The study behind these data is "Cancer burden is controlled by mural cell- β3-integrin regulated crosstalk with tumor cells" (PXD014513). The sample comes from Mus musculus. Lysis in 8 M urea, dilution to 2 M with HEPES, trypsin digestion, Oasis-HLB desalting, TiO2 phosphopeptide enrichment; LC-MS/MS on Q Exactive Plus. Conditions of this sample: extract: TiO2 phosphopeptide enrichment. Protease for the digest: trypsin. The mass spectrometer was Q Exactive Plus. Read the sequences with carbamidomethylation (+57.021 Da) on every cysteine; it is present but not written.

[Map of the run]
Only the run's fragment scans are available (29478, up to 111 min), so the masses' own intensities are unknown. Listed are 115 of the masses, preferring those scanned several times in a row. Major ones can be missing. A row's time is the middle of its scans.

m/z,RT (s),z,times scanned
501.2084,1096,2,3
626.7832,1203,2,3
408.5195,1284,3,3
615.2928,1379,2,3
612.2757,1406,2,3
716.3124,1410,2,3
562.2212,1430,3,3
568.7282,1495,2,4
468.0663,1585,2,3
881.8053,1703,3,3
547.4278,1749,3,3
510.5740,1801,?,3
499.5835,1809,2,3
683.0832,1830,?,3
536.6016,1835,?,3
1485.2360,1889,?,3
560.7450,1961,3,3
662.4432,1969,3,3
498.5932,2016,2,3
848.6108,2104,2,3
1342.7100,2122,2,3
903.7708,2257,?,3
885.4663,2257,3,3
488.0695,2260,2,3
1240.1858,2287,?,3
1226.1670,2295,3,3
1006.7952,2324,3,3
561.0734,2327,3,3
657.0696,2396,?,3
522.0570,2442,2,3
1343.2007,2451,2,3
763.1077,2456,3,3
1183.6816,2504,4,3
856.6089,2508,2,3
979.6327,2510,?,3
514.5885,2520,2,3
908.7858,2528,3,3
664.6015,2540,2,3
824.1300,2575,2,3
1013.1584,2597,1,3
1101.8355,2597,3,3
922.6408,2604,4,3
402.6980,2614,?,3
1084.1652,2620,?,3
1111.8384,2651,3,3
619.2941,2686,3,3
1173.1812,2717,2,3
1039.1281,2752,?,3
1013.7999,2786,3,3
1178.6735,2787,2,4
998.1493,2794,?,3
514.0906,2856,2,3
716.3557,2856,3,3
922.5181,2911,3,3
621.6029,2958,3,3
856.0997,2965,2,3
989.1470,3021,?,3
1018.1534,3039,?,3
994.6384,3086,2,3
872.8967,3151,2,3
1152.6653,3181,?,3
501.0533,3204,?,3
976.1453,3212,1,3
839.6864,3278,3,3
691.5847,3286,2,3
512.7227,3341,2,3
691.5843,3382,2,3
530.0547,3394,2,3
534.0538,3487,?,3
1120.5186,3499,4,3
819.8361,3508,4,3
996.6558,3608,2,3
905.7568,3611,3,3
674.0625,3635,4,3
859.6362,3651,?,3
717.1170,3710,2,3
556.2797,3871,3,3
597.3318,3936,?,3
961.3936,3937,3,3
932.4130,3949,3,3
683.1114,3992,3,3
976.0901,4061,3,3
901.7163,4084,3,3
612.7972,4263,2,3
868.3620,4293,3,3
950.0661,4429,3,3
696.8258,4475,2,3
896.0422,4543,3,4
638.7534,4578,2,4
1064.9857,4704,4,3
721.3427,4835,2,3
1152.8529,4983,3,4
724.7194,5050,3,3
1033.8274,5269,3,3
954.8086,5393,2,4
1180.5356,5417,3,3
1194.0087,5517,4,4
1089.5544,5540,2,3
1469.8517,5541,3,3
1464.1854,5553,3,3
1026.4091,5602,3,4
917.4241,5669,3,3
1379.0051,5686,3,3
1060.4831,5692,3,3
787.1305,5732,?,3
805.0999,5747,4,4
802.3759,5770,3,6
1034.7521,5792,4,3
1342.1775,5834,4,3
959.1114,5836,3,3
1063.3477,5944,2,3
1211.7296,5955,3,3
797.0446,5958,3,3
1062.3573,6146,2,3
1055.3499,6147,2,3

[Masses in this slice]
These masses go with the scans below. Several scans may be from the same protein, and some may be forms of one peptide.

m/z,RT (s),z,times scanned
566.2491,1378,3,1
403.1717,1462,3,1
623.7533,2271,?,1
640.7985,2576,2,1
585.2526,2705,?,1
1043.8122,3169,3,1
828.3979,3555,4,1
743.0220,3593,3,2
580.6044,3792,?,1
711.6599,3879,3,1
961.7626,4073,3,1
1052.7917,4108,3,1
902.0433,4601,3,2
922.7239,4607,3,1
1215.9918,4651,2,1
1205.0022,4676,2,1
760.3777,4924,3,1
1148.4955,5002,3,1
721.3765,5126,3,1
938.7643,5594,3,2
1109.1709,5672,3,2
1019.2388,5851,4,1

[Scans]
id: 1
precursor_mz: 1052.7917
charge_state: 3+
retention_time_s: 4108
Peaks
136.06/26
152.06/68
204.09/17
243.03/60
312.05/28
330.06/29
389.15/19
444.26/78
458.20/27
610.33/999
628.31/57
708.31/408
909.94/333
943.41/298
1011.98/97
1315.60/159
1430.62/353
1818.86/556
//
First choice: GREDAVAEDVCIDLTCDSGSQAVPS[+79.9663]PATR
Assignment confidence: 0.90
Protein: TP53-binding protein 1 (Tp53bp1, P70399)
Assigned peaks:
internal CID 389.15
y(4) 444.26
b(4) 458.20
y(6)-H3PO4 610.33
b(6) 628.31
y(6) 708.31
b(9) 943.41
b(12) 1315.60
b(13) 1430.62

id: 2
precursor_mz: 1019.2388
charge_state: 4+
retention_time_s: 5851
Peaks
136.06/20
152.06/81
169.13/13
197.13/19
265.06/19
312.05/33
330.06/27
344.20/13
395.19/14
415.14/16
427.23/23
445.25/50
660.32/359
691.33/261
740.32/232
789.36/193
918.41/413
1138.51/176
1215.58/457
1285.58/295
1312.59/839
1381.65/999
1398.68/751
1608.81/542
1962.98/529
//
First choice: STPVFTPGSLPIPSQPEFSHDIFIPS[+79.9663]PSLEEPSDDVK
Assignment confidence: 0.60
Not ruled out: none of these - 0.40
Protein: TP53-binding protein 1 (Tp53bp1, P70399), if the peptide is right
Assigned peaks:
internal PV-CO 169.13
internal PV 197.13
internal PS[+79.9663] 265.06
internal PVF 344.20
internal PSDD 415.14
internal TPVF 445.25
y(6) 660.32
y(13)-H3PO4++ 691.33
y(13)++ 740.32
y(7) 789.36
y(8) 918.41
y(11) 1215.58
y(13)-H3PO4 1381.65

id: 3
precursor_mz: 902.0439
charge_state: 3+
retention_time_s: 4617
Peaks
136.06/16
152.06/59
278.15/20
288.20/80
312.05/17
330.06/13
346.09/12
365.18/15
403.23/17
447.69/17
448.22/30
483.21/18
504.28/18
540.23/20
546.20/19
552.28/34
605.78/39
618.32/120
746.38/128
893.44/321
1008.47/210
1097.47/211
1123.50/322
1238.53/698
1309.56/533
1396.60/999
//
First choice: T[+79.9663]PPST[+79.9663]PPATANLSADDDFQNTDLR
Assignment confidence: 0.55
Not ruled out: TPPS[+79.9663]T[+79.9663]PPATANLSADDDFQNTDLR - 0.20; T[+79.9663]PPSTPPAT[+79.9663]ANLSADDDFQNTDLR - 0.10; T[+79.9663]PPS[+79.9663]TPPATANLSADDDFQNTDLR - 0.05
These differ only in where the modification sits.
Protein: Deoxynucleoside triphosphate triphosphohydrolase SAMHD1 (Samhd1, Q60710)
Assigned peaks for the first candidate:
b(3)-H3PO4 278.15
y(2) 288.20
internal DDD 346.09
b(4)-H3PO4 365.18
y(3) 403.23
y(4) 504.28
b(5)-H3PO4 546.20
internal PPATAN 552.28
y(5) 618.32
y(6) 746.38
y(7) 893.44
y(8) 1008.47
b(11)-H3PO4 1097.47
y(9) 1123.50
y(10) 1238.53
y(11) 1309.56
y(12) 1396.60

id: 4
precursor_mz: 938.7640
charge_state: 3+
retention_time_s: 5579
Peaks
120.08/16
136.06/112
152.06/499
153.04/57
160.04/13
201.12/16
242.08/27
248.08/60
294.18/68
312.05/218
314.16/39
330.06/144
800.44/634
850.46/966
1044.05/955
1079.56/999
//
First choice: TTS[+79.9663]GDDACNLTSFRPATLTVANFFK
Assignment confidence: 0.30
Not ruled out: TT[+79.9663]SGDDACNLTSFRPATLTVANFFK - 0.20; T[+79.9663]TSGDDACNLTSFRPATLTVANFFK - 0.10; none of these - 0.40
These differ only in where the modification sits.
Protein: Dedicator of cytokinesis protein 7 (Dock7, Q8R1A4), if the peptide is right
Assigned peaks for the first candidate:
imm F 120.08
internal TV 201.12
y(2) 294.18
y(15)++ 850.46
y(18)++ 1044.05
y(19)++ 1079.56

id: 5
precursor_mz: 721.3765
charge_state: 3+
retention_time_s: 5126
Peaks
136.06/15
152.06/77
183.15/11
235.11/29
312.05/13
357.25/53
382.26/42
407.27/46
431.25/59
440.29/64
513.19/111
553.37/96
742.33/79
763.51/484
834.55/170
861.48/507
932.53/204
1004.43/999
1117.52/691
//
First choice: DFTKPQDGDIIAPLIT[+79.9663]PLK
Assignment confidence: 0.90
Protein: Deoxynucleoside triphosphate triphosphohydrolase SAMHD1 (Samhd1, Q60710)
Assigned peaks:
a(2) 235.11
y(3) 357.25
y(7)-H3PO4++ 382.26
y(7)++ 431.25
y(4)-H3PO4 440.29
internal PQDGD 513.19
y(5)-H3PO4 553.37
y(7)-H3PO4 763.51
y(8)-H3PO4 834.55
y(7) 861.48
y(8) 932.53
b(9) 1004.43
b(10) 1117.52

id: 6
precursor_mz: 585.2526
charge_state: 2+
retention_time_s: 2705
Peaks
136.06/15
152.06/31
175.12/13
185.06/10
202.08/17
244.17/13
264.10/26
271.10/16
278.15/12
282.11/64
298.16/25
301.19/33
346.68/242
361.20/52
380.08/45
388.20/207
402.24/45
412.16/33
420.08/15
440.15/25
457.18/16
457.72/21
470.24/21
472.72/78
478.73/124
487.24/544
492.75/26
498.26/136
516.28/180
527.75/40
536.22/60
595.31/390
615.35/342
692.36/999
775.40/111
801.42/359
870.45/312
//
First choice: SNS[+79.9663]WVNTGPK
Assignment confidence: 0.99
Protein: Dedicator of cytokinesis protein 7 (Dock7, Q8R1A4)
Assigned peaks:
b(2)-NH3 185.06
b(2) 202.08
y(2) 244.17
b(3)-H3PO4 271.10
y(3) 301.19
y(4) 402.24
b(4)-H3PO4 457.18
y(9)-H3PO4++ 492.75
y(5) 516.28
y(6) 615.35
y(7) 801.42
y(8)-H3PO4 870.45

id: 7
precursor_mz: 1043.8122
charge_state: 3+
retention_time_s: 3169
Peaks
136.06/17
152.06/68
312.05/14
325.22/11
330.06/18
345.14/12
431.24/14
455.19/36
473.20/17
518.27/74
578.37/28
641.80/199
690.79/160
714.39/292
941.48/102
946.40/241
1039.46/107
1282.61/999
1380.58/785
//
First choice: QSEQPVKPVGPVMDDAAPEDSAS[+79.9663]PVSQQR
Assignment confidence: 0.75
Not ruled out: QSEQPVKPVGPVMDDAAPEDS[+79.9663]ASPVSQQR - 0.15
These differ only in where the modification sits.
Protein: TP53-binding protein 1 (Tp53bp1, P70399)
Assigned peaks for the first candidate:
internal PVK 325.22
b(3) 345.14
y(3) 431.24
b(4)-H2O 455.19
b(4) 473.20
y(4) 518.27
internal PVKPVG 578.37
y(12)-H3PO4++ 641.80
y(12)++ 690.79
y(6) 714.39
y(9)-H3PO4 941.48
y(9) 1039.46
y(12)-H3PO4 1282.61
y(12) 1380.58

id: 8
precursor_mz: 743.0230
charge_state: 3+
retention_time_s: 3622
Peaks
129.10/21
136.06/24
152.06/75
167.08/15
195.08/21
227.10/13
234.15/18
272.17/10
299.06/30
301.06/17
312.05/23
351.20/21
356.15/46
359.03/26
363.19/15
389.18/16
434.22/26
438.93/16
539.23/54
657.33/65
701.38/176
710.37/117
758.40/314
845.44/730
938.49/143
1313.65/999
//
First choice: SS[+79.9663]PYGTLKPEEISGPGLAESK
Assignment confidence: 0.70
Not ruled out: S[+79.9663]SPYGTLKPEEISGPGLAESK - 0.15
These differ only in where the modification sits.
Protein: Protein PRRC2B (Prrc2b, Q7TPM1)
Assigned peaks for the first candidate:
y(1)-H2O 129.10
internal PE 227.10
y(2) 234.15
y(7)++ 351.20
internal PEE 356.15
y(3) 363.19
y(4) 434.22
y(13)++ 657.33
y(7) 701.38
precursor-H3PO4+++ 710.37
y(8) 758.40
y(9) 845.44
y(18)++ 938.49
y(13) 1313.65

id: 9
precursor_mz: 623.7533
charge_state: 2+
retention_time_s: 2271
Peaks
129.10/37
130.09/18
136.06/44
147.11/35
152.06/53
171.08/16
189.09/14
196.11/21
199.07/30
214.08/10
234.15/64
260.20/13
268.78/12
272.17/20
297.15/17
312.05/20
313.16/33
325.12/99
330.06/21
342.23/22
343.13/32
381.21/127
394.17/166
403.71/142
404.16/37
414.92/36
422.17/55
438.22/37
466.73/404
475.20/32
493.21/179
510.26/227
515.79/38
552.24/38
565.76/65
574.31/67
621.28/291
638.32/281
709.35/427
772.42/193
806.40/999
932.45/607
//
First choice: ESGS[+79.9663]PAQEFSK
Assignment confidence: 0.99
Protein: Protein PRRC2B (Prrc2b, Q7TPM1)
Assigned peaks:
y(1)-H2O 129.10
y(1)-NH3 130.09
y(1) 147.11
a(2) 189.09
b(2)-H2O 199.07
y(2) 234.15
internal PAQ 297.15
b(4)-H3PO4 343.13
y(3) 381.21
y(7)++ 403.71
y(8)-H3PO4++ 438.22
y(9)-H3PO4++ 466.73
y(4) 510.26
y(5) 638.32
y(6) 709.35
y(7) 806.40
y(9)-H3PO4 932.45

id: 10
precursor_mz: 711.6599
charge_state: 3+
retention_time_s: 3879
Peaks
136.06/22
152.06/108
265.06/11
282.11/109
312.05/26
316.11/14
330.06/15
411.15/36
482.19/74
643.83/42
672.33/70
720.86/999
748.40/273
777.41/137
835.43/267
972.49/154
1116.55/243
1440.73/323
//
First choice: S[+79.9663]PDEALPGGLGSHSPYALER
Assignment confidence: 0.99
Protein: Protein PRRC2B (Prrc2b, Q7TPM1)
Assigned peaks:
b(2) 265.06
b(3)-H3PO4 282.11
internal DEA 316.11
b(4)-H3PO4 411.15
b(5)-H3PO4 482.19
y(12)++ 643.83
y(13)++ 672.33
y(14)++ 720.86
y(6) 748.40
y(15)++ 777.41
y(7) 835.43
y(8) 972.49
y(10) 1116.55
y(14) 1440.73

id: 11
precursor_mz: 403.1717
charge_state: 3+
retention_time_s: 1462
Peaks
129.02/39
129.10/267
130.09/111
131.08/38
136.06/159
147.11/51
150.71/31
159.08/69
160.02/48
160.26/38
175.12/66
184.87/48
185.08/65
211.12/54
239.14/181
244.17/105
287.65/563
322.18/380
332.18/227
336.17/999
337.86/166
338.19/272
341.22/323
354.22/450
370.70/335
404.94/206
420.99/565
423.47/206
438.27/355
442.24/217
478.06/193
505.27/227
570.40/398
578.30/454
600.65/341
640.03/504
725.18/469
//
First choice: none found

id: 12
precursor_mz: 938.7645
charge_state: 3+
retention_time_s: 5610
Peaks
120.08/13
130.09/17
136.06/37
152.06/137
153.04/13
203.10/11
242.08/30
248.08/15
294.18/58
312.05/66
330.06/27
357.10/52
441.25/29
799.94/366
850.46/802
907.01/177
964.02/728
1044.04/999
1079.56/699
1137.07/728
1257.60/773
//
First choice: TTS[+79.9663]GDDACNLTSFRPATLTVANFFK
Assignment confidence: 0.90
Protein: Dedicator of cytokinesis protein 7 (Dock7, Q8R1A4)
Assigned peaks:
imm F 120.08
y(1)-NH3 130.09
b(2) 203.10
y(2) 294.18
y(3) 441.25
y(14)++ 799.94
y(15)++ 850.46
y(16)++ 907.01
y(17)++ 964.02
y(18)++ 1044.04
y(19)++ 1079.56
y(20)++ 1137.07
y(23)-H3PO4++ 1257.60

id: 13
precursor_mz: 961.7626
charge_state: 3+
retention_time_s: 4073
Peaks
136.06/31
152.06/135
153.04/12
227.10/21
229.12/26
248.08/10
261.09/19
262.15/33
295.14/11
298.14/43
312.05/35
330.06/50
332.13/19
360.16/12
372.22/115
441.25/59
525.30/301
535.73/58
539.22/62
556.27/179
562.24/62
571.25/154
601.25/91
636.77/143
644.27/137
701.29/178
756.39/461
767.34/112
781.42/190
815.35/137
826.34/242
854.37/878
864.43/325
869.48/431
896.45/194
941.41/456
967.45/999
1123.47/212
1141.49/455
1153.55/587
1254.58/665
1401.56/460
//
First choice: EAPKEECPEAMEVETSVISIDS[+79.9663]PQK
Assignment confidence: 0.99
Protein: TP53-binding protein 1 (Tp53bp1, P70399)
Assigned peaks:
internal PE 227.10
internal EV 229.12
internal ME 261.09
b(3) 298.14
internal EAM 332.13
internal MEV 360.16
y(3) 372.22
y(4)-H3PO4 441.25
b(9)++ 535.73
y(4) 539.22
y(5)-H3PO4 556.27
b(10)-H2O++ 562.24
b(10)++ 571.25
b(11)++ 636.77
internal PKEEC 644.27
b(12)++ 701.29
y(7)-H3PO4 756.39
y(6) 767.34
b(14)++ 815.35
b(7)-H2O 826.34
y(7) 854.37
y(8)-H3PO4 869.48
b(8) 941.41
y(8) 967.45
b(10)-H2O 1123.47
b(10) 1141.49
y(10) 1153.55
y(11) 1254.58
b(12) 1401.56

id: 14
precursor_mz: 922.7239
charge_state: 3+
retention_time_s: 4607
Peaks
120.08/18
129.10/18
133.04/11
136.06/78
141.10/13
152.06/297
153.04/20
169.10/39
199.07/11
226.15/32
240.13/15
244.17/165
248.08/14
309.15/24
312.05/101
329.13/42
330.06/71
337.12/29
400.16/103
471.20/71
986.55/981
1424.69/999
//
First choice: APACASQSFCESSS[+79.9663]ETPFHFTLPK
Assignment confidence: 0.15
Not ruled out: APACASQSFCES[+79.9663]SSETPFHFTLPK - 0.15; APACASQSFCESSSET[+79.9663]PFHFTLPK - 0.15; APACASQSFCESS[+79.9663]SETPFHFTLPK - 0.15; none of these - 0.40
These differ only in where the modification sits.
Protein: TP53-binding protein 1 (Tp53bp1, P70399), if the peptide is right
Assigned peaks for the first candidate:
imm F 120.08
y(1)-H2O 129.10
imm C(cam) 133.04
a(2) 141.10
b(2) 169.10
y(2)-H2O 226.15
b(3) 240.13
y(2) 244.17
internal PAC 329.13
b(4) 400.16
b(5) 471.20
y(8) 986.55

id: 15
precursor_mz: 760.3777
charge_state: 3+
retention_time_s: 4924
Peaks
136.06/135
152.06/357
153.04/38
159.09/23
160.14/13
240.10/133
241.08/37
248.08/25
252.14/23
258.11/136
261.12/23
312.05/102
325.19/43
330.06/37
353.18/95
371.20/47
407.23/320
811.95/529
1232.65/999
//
First choice: EQIMGPPIT[+79.9663]PVKDSLWPYK
Assignment confidence: 0.70
Not ruled out: EQIMGPPITPVKDS[+79.9663]LWPYK - 0.20
These differ only in where the modification sits.
Protein: Deoxynucleoside triphosphate triphosphohydrolase SAMHD1 (Samhd1, Q60710)
Assigned peaks for the first candidate:
imm W 159.09
b(2)-H2O 240.10
b(2)-NH3 241.08
internal GPP 252.14
b(2) 258.11
internal PY 261.12
b(3)-H2O 353.18
b(3) 371.20
y(3) 407.23
y(14)-H3PO4++ 811.95
y(10) 1232.65

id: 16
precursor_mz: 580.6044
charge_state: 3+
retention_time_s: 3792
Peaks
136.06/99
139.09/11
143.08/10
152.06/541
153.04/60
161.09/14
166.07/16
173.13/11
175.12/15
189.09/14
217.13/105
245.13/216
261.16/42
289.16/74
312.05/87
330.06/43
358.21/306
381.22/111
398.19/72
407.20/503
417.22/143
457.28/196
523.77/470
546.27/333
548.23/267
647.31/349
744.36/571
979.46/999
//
First choice: STPFIVPSS[+79.9663]PTEQGGR
Assignment confidence: 0.85
Not ruled out: STPFIVPS[+79.9663]SPTEQGGR - 0.15
These differ only in where the modification sits.
Protein: TP53-binding protein 1 (Tp53bp1, P70399)
Assigned peaks for the first candidate:
a(2) 161.09
y(1) 175.12
b(2) 189.09
internal PF-CO 217.13
internal PF 245.13
internal FI 261.16
y(3) 289.16
internal PFI 358.21
y(8)-H3PO4++ 407.20
y(4) 417.22
internal PFIV 457.28
y(5) 546.27
y(10)++ 548.23
y(6) 647.31
y(7) 744.36

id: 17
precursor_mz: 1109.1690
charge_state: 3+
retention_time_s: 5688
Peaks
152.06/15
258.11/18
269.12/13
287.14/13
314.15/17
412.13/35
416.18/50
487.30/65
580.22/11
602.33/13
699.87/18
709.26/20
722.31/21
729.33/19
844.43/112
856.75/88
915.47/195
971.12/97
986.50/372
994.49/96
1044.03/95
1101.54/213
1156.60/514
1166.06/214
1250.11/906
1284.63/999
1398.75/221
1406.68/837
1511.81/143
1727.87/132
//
First choice: ASQEPFS[+79.9663]PAEDVMETDLLEGLAANQDRPSK
Assignment confidence: 0.99
Protein: TP53-binding protein 1 (Tp53bp1, P70399)
Assigned peaks:
internal QE 258.11
b(3)-H2O 269.12
b(3) 287.14
internal PFS[+79.9663] 412.13
b(4) 416.18
y(4) 487.30
internal PFS[+79.9663]PA 580.22
y(5) 602.33
y(13)++ 699.87
internal PFS[+79.9663]PAE 709.26
b(7)-H3PO4 729.33
y(7) 844.43
y(8) 915.47
y(9) 986.50
y(18)++ 994.49
y(19)++ 1044.03
y(20)++ 1101.54
y(11) 1156.60
y(21)++ 1166.06
y(23)++ 1250.11
y(24)-H3PO4++ 1284.63
y(13) 1398.75
y(26)-H3PO4++ 1406.68
y(14) 1511.81
y(16) 1727.87

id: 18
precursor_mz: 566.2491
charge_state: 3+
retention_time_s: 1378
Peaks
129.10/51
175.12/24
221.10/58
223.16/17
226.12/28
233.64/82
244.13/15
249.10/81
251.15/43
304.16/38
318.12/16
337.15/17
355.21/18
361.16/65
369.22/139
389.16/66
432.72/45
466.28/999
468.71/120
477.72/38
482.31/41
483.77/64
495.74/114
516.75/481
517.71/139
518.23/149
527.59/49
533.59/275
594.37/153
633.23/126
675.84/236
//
First choice: [-17.0265]-QHS[+79.9663]AEDKEDKPPPR
Assignment confidence: 0.99
Protein: Protein PRRC2B (Prrc2b, Q7TPM1)
Assigned peaks:
y(1) 175.12
a(2) 221.10
y(4)++ 233.64
internal DK 244.13
b(2) 249.10
b(3)-H3PO4 318.12
y(6)++ 355.21
y(3) 369.22
b(4)-H3PO4 389.16
y(4) 466.28
y(8)++ 483.77
precursor-H3PO4+++ 533.59
y(5) 594.37
b(6)-H3PO4 633.23
y(12)-H3PO4++ 675.84

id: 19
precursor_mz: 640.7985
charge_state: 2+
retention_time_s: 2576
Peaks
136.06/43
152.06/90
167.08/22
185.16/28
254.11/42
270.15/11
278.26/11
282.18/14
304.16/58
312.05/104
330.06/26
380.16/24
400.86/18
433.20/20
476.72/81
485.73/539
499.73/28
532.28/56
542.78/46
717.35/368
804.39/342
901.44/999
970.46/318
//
First choice: VLS[+79.9663]PSGQVEER
Assignment confidence: 0.99
Protein: rRNA methyltransferase 3, mitochondrial (Mrm3, Q5ND52)
Assigned peaks:
a(2) 185.16
b(3)-H3PO4 282.18
y(2) 304.16
b(3) 380.16
y(3) 433.20
y(9)-H3PO4++ 485.73
y(4) 532.28
y(6) 717.35
y(7) 804.39
y(8) 901.44
y(9)-H3PO4 970.46

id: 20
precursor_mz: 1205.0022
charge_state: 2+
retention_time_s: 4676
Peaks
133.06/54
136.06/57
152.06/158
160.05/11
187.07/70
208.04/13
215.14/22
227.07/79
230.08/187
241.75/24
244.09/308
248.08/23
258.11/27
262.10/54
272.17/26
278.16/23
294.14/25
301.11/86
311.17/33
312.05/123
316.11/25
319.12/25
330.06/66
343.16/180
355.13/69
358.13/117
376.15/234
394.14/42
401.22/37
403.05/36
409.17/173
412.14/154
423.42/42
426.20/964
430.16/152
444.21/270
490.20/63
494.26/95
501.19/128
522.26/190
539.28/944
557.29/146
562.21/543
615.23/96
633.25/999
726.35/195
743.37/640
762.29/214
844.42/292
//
First choice: DNLTLWTSDTQGDEAEAGEGGEN
Assignment confidence: 0.99
Protein: 14-3-3 protein zeta/delta (Ywhaz, P63101)
Assigned peaks:
y(1) 133.06
internal GE 187.07
internal LT 215.14
b(2) 230.08
y(2)-H2O 244.09
internal EAG 258.11
y(2) 262.10
y(3)-H2O 301.11
internal DEA 316.11
y(3) 319.12
b(3) 343.16
y(4)-H2O 358.13
y(4) 376.15
internal TLW 401.22
b(4)-H2O 426.20
internal QGDE 430.16
b(4) 444.21
b(5)-H2O 539.28
b(5) 557.29
y(6) 562.21
y(7)-H2O 615.23
y(7) 633.25
b(6)-NH3 726.35
b(6) 743.37
y(8) 762.29
b(7) 844.42

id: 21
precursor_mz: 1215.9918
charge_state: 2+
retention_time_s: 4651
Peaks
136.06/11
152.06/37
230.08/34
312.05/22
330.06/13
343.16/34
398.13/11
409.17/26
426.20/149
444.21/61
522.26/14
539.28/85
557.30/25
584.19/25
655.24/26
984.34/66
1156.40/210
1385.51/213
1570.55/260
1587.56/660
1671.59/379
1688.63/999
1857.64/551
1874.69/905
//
Relative to scan 20, the neutral mass is about 21.98 Da heavier. Recurring here: that scan's b(2), b(3), b(4) and b(5). Moved by the same mass: that scan's y(4) to 398.13, y(6) to 584.19, y(7) to 655.24.
First choice: DNLTLWTSDTQGDEAEAGEGGEN with a sodium ion in place of a proton (+21.982 Da) (unlocalised)
Assignment confidence: 0.90
Protein: 14-3-3 protein zeta/delta (Ywhaz, P63101)
Assigned peaks:
b(2) 230.08
b(3) 343.16
y(4) 398.13
b(4)-H2O 426.20
b(4) 444.21
b(5)-H2O 539.28
b(5) 557.30
y(6) 584.19
y(7) 655.24
y(10) 984.34
y(12) 1156.40
y(14) 1385.51
y(16)-NH3 1570.55
y(16) 1587.56
y(17)-NH3 1671.59
y(17) 1688.63
y(18)-NH3 1857.64
y(18) 1874.69

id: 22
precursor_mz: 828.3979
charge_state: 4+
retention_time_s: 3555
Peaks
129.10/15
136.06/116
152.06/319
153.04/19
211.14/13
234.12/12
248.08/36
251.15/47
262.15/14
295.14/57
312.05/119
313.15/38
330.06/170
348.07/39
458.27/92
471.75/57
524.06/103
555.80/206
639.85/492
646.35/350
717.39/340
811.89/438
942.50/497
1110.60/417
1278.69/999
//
First choice: LHDDEAMETEKPLLPSQPAVS[+79.9663]PQASTPVSR
Assignment confidence: 0.90
Protein: TP53-binding protein 1 (Tp53bp1, P70399)
Assigned peaks:
internal PL 211.14
b(2) 251.15
y(2) 262.15
internal PSQ-H2O 295.14
internal PSQ 313.15
y(4) 458.27
y(9)++ 471.75
y(11)-H3PO4++ 555.80
y(13)-H3PO4++ 639.85
y(6) 646.35
y(7) 717.39
b(14)++ 811.89
y(9) 942.50
y(11)-H3PO4 1110.60
y(13)-H3PO4 1278.69

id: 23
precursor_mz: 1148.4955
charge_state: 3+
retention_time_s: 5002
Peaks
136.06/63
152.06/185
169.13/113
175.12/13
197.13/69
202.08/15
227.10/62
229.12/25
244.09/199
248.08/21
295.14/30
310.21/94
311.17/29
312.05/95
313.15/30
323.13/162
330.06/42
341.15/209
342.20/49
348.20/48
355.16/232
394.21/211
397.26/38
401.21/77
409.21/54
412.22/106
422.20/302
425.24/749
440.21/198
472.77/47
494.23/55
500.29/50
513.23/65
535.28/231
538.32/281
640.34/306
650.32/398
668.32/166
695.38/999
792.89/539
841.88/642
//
First choice: ENPVLDIVS[+79.9663]NPEQSAVEQGDSNS[+79.9663]SFNEHLK
Assignment confidence: 0.10
Not ruled out: ENPVLDIVS[+79.9663]NPEQSAVEQGDS[+79.9663]NSSFNEHLK - 0.10; ENPVLDIVS[+79.9663]NPEQSAVEQGDSNSS[+79.9663]FNEHLK - 0.10; ENPVLDIVSNPEQS[+79.9663]AVEQGDSNS[+79.9663]SFNEHLK - 0.05; none of these - 0.65
These differ only in where the modification sits.
Protein: TP53-binding protein 1 (Tp53bp1, P70399), if the peptide is right
Assigned peaks for the first candidate:
b(2) 244.09
internal PVL 310.21
internal NPV 311.17
a(3) 313.15
b(3)-H2O 323.13
b(3) 341.15
internal LDI 342.20
internal PEQ 355.16
y(6)++ 394.21
y(3) 397.26
a(4) 412.22
b(4)-H2O 422.20
internal PVLD 425.24
b(4) 440.21
internal PEQSA 513.23
b(5)-H2O 535.28
internal PVLDI 538.32
y(5) 640.34
b(6)-H2O 650.32
b(6) 668.32

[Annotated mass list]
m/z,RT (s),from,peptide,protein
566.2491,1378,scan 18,[-17.0265]-QHS[+79.9663]AEDKEDKPPPR,Prrc2b
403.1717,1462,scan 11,unknown,-
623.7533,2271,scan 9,ESGS[+79.9663]PAQEFSK,Prrc2b
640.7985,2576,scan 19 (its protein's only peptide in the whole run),VLS[+79.9663]PSGQVEER,Mrm3 (rests on one peptide)
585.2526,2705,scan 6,SNS[+79.9663]WVNTGPK,Dock7
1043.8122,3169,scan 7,QSEQPVKPVGPVMDDAAPEDSAS[+79.9663]PVSQQR (site uncertain),Tp53bp1
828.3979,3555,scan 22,LHDDEAMETEKPLLPSQPAVS[+79.9663]PQASTPVSR,Tp53bp1
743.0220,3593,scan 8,SS[+79.9663]PYGTLKPEEISGPGLAESK (site uncertain),Prrc2b
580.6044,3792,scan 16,STPFIVPSS[+79.9663]PTEQGGR (site uncertain),Tp53bp1
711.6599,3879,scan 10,S[+79.9663]PDEALPGGLGSHSPYALER,Prrc2b
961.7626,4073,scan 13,EAPKEECPEAMEVETSVISIDS[+79.9663]PQK,Tp53bp1
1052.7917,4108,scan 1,GREDAVAEDVCIDLTCDSGSQAVPS[+79.9663]PATR,Tp53bp1
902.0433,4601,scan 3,T[+79.9663]PPST[+79.9663]PPATANLSADDDFQNTDLR (site uncertain),Samhd1
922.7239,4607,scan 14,APACASQSFCESSS[+79.9663]ETPFHFTLPK (only a guess),"Tp53bp1, if the peptide is right"
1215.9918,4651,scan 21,"DNLTLWTSDTQGDEAEAGEGGEN and a sodium ion in place of a proton (+21.982 Da), position not fixed by the fragments",Ywhaz
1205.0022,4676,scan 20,DNLTLWTSDTQGDEAEAGEGGEN,Ywhaz
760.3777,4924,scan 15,EQIMGPPIT[+79.9663]PVKDSLWPYK (site uncertain),Samhd1
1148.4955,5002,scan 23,ENPVLDIVS[+79.9663]NPEQSAVEQGDSNS[+79.9663]SFNEHLK (only a guess),"Tp53bp1, if the peptide is right"
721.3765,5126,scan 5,DFTKPQDGDIIAPLIT[+79.9663]PLK,Samhd1
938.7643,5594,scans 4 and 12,TTS[+79.9663]GDDACNLTSFRPATLTVANFFK,Dock7
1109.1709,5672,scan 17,ASQEPFS[+79.9663]PAEDVMETDLLEGLAANQDRPSK,Tp53bp1
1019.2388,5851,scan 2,STPVFTPGSLPIPSQPEFSHDIFIPS[+79.9663]PSLEEPSDDVK (uncertain),"Tp53bp1, if the peptide is right"

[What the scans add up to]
- Scans 1, 7, 13, 16, 17 and 22: 6 peptides of TP53-binding protein 1 (Tp53bp1, P70399). These scans cover residues 374-389, 409-438, 598-626, 698-722, 1074-1102 and 1109-1138 of its 1969 residues. Scans 2, 14 and 23 may belong here too.
- Scans 3, 5 and 15: 3 peptides of Deoxynucleoside triphosphate triphosphohydrolase SAMHD1 (Samhd1, Q60710). These scans cover residues 52-75, 302-320 and 619-637 of its 658 residues.
- Scans 6 and 12: 2 peptides of Dedicator of cytokinesis protein 7 (Dock7, Q8R1A4). These scans cover residues 450-474 and 927-936 of its 2130 residues. Scan 4 may belong here too.
- Scans 8, 9, 10 and 18: 4 peptides of Protein PRRC2B (Prrc2b, Q7TPM1). These scans cover residues 477-490, 618-628, 793-812 and 1006-1026 of its 1486 residues.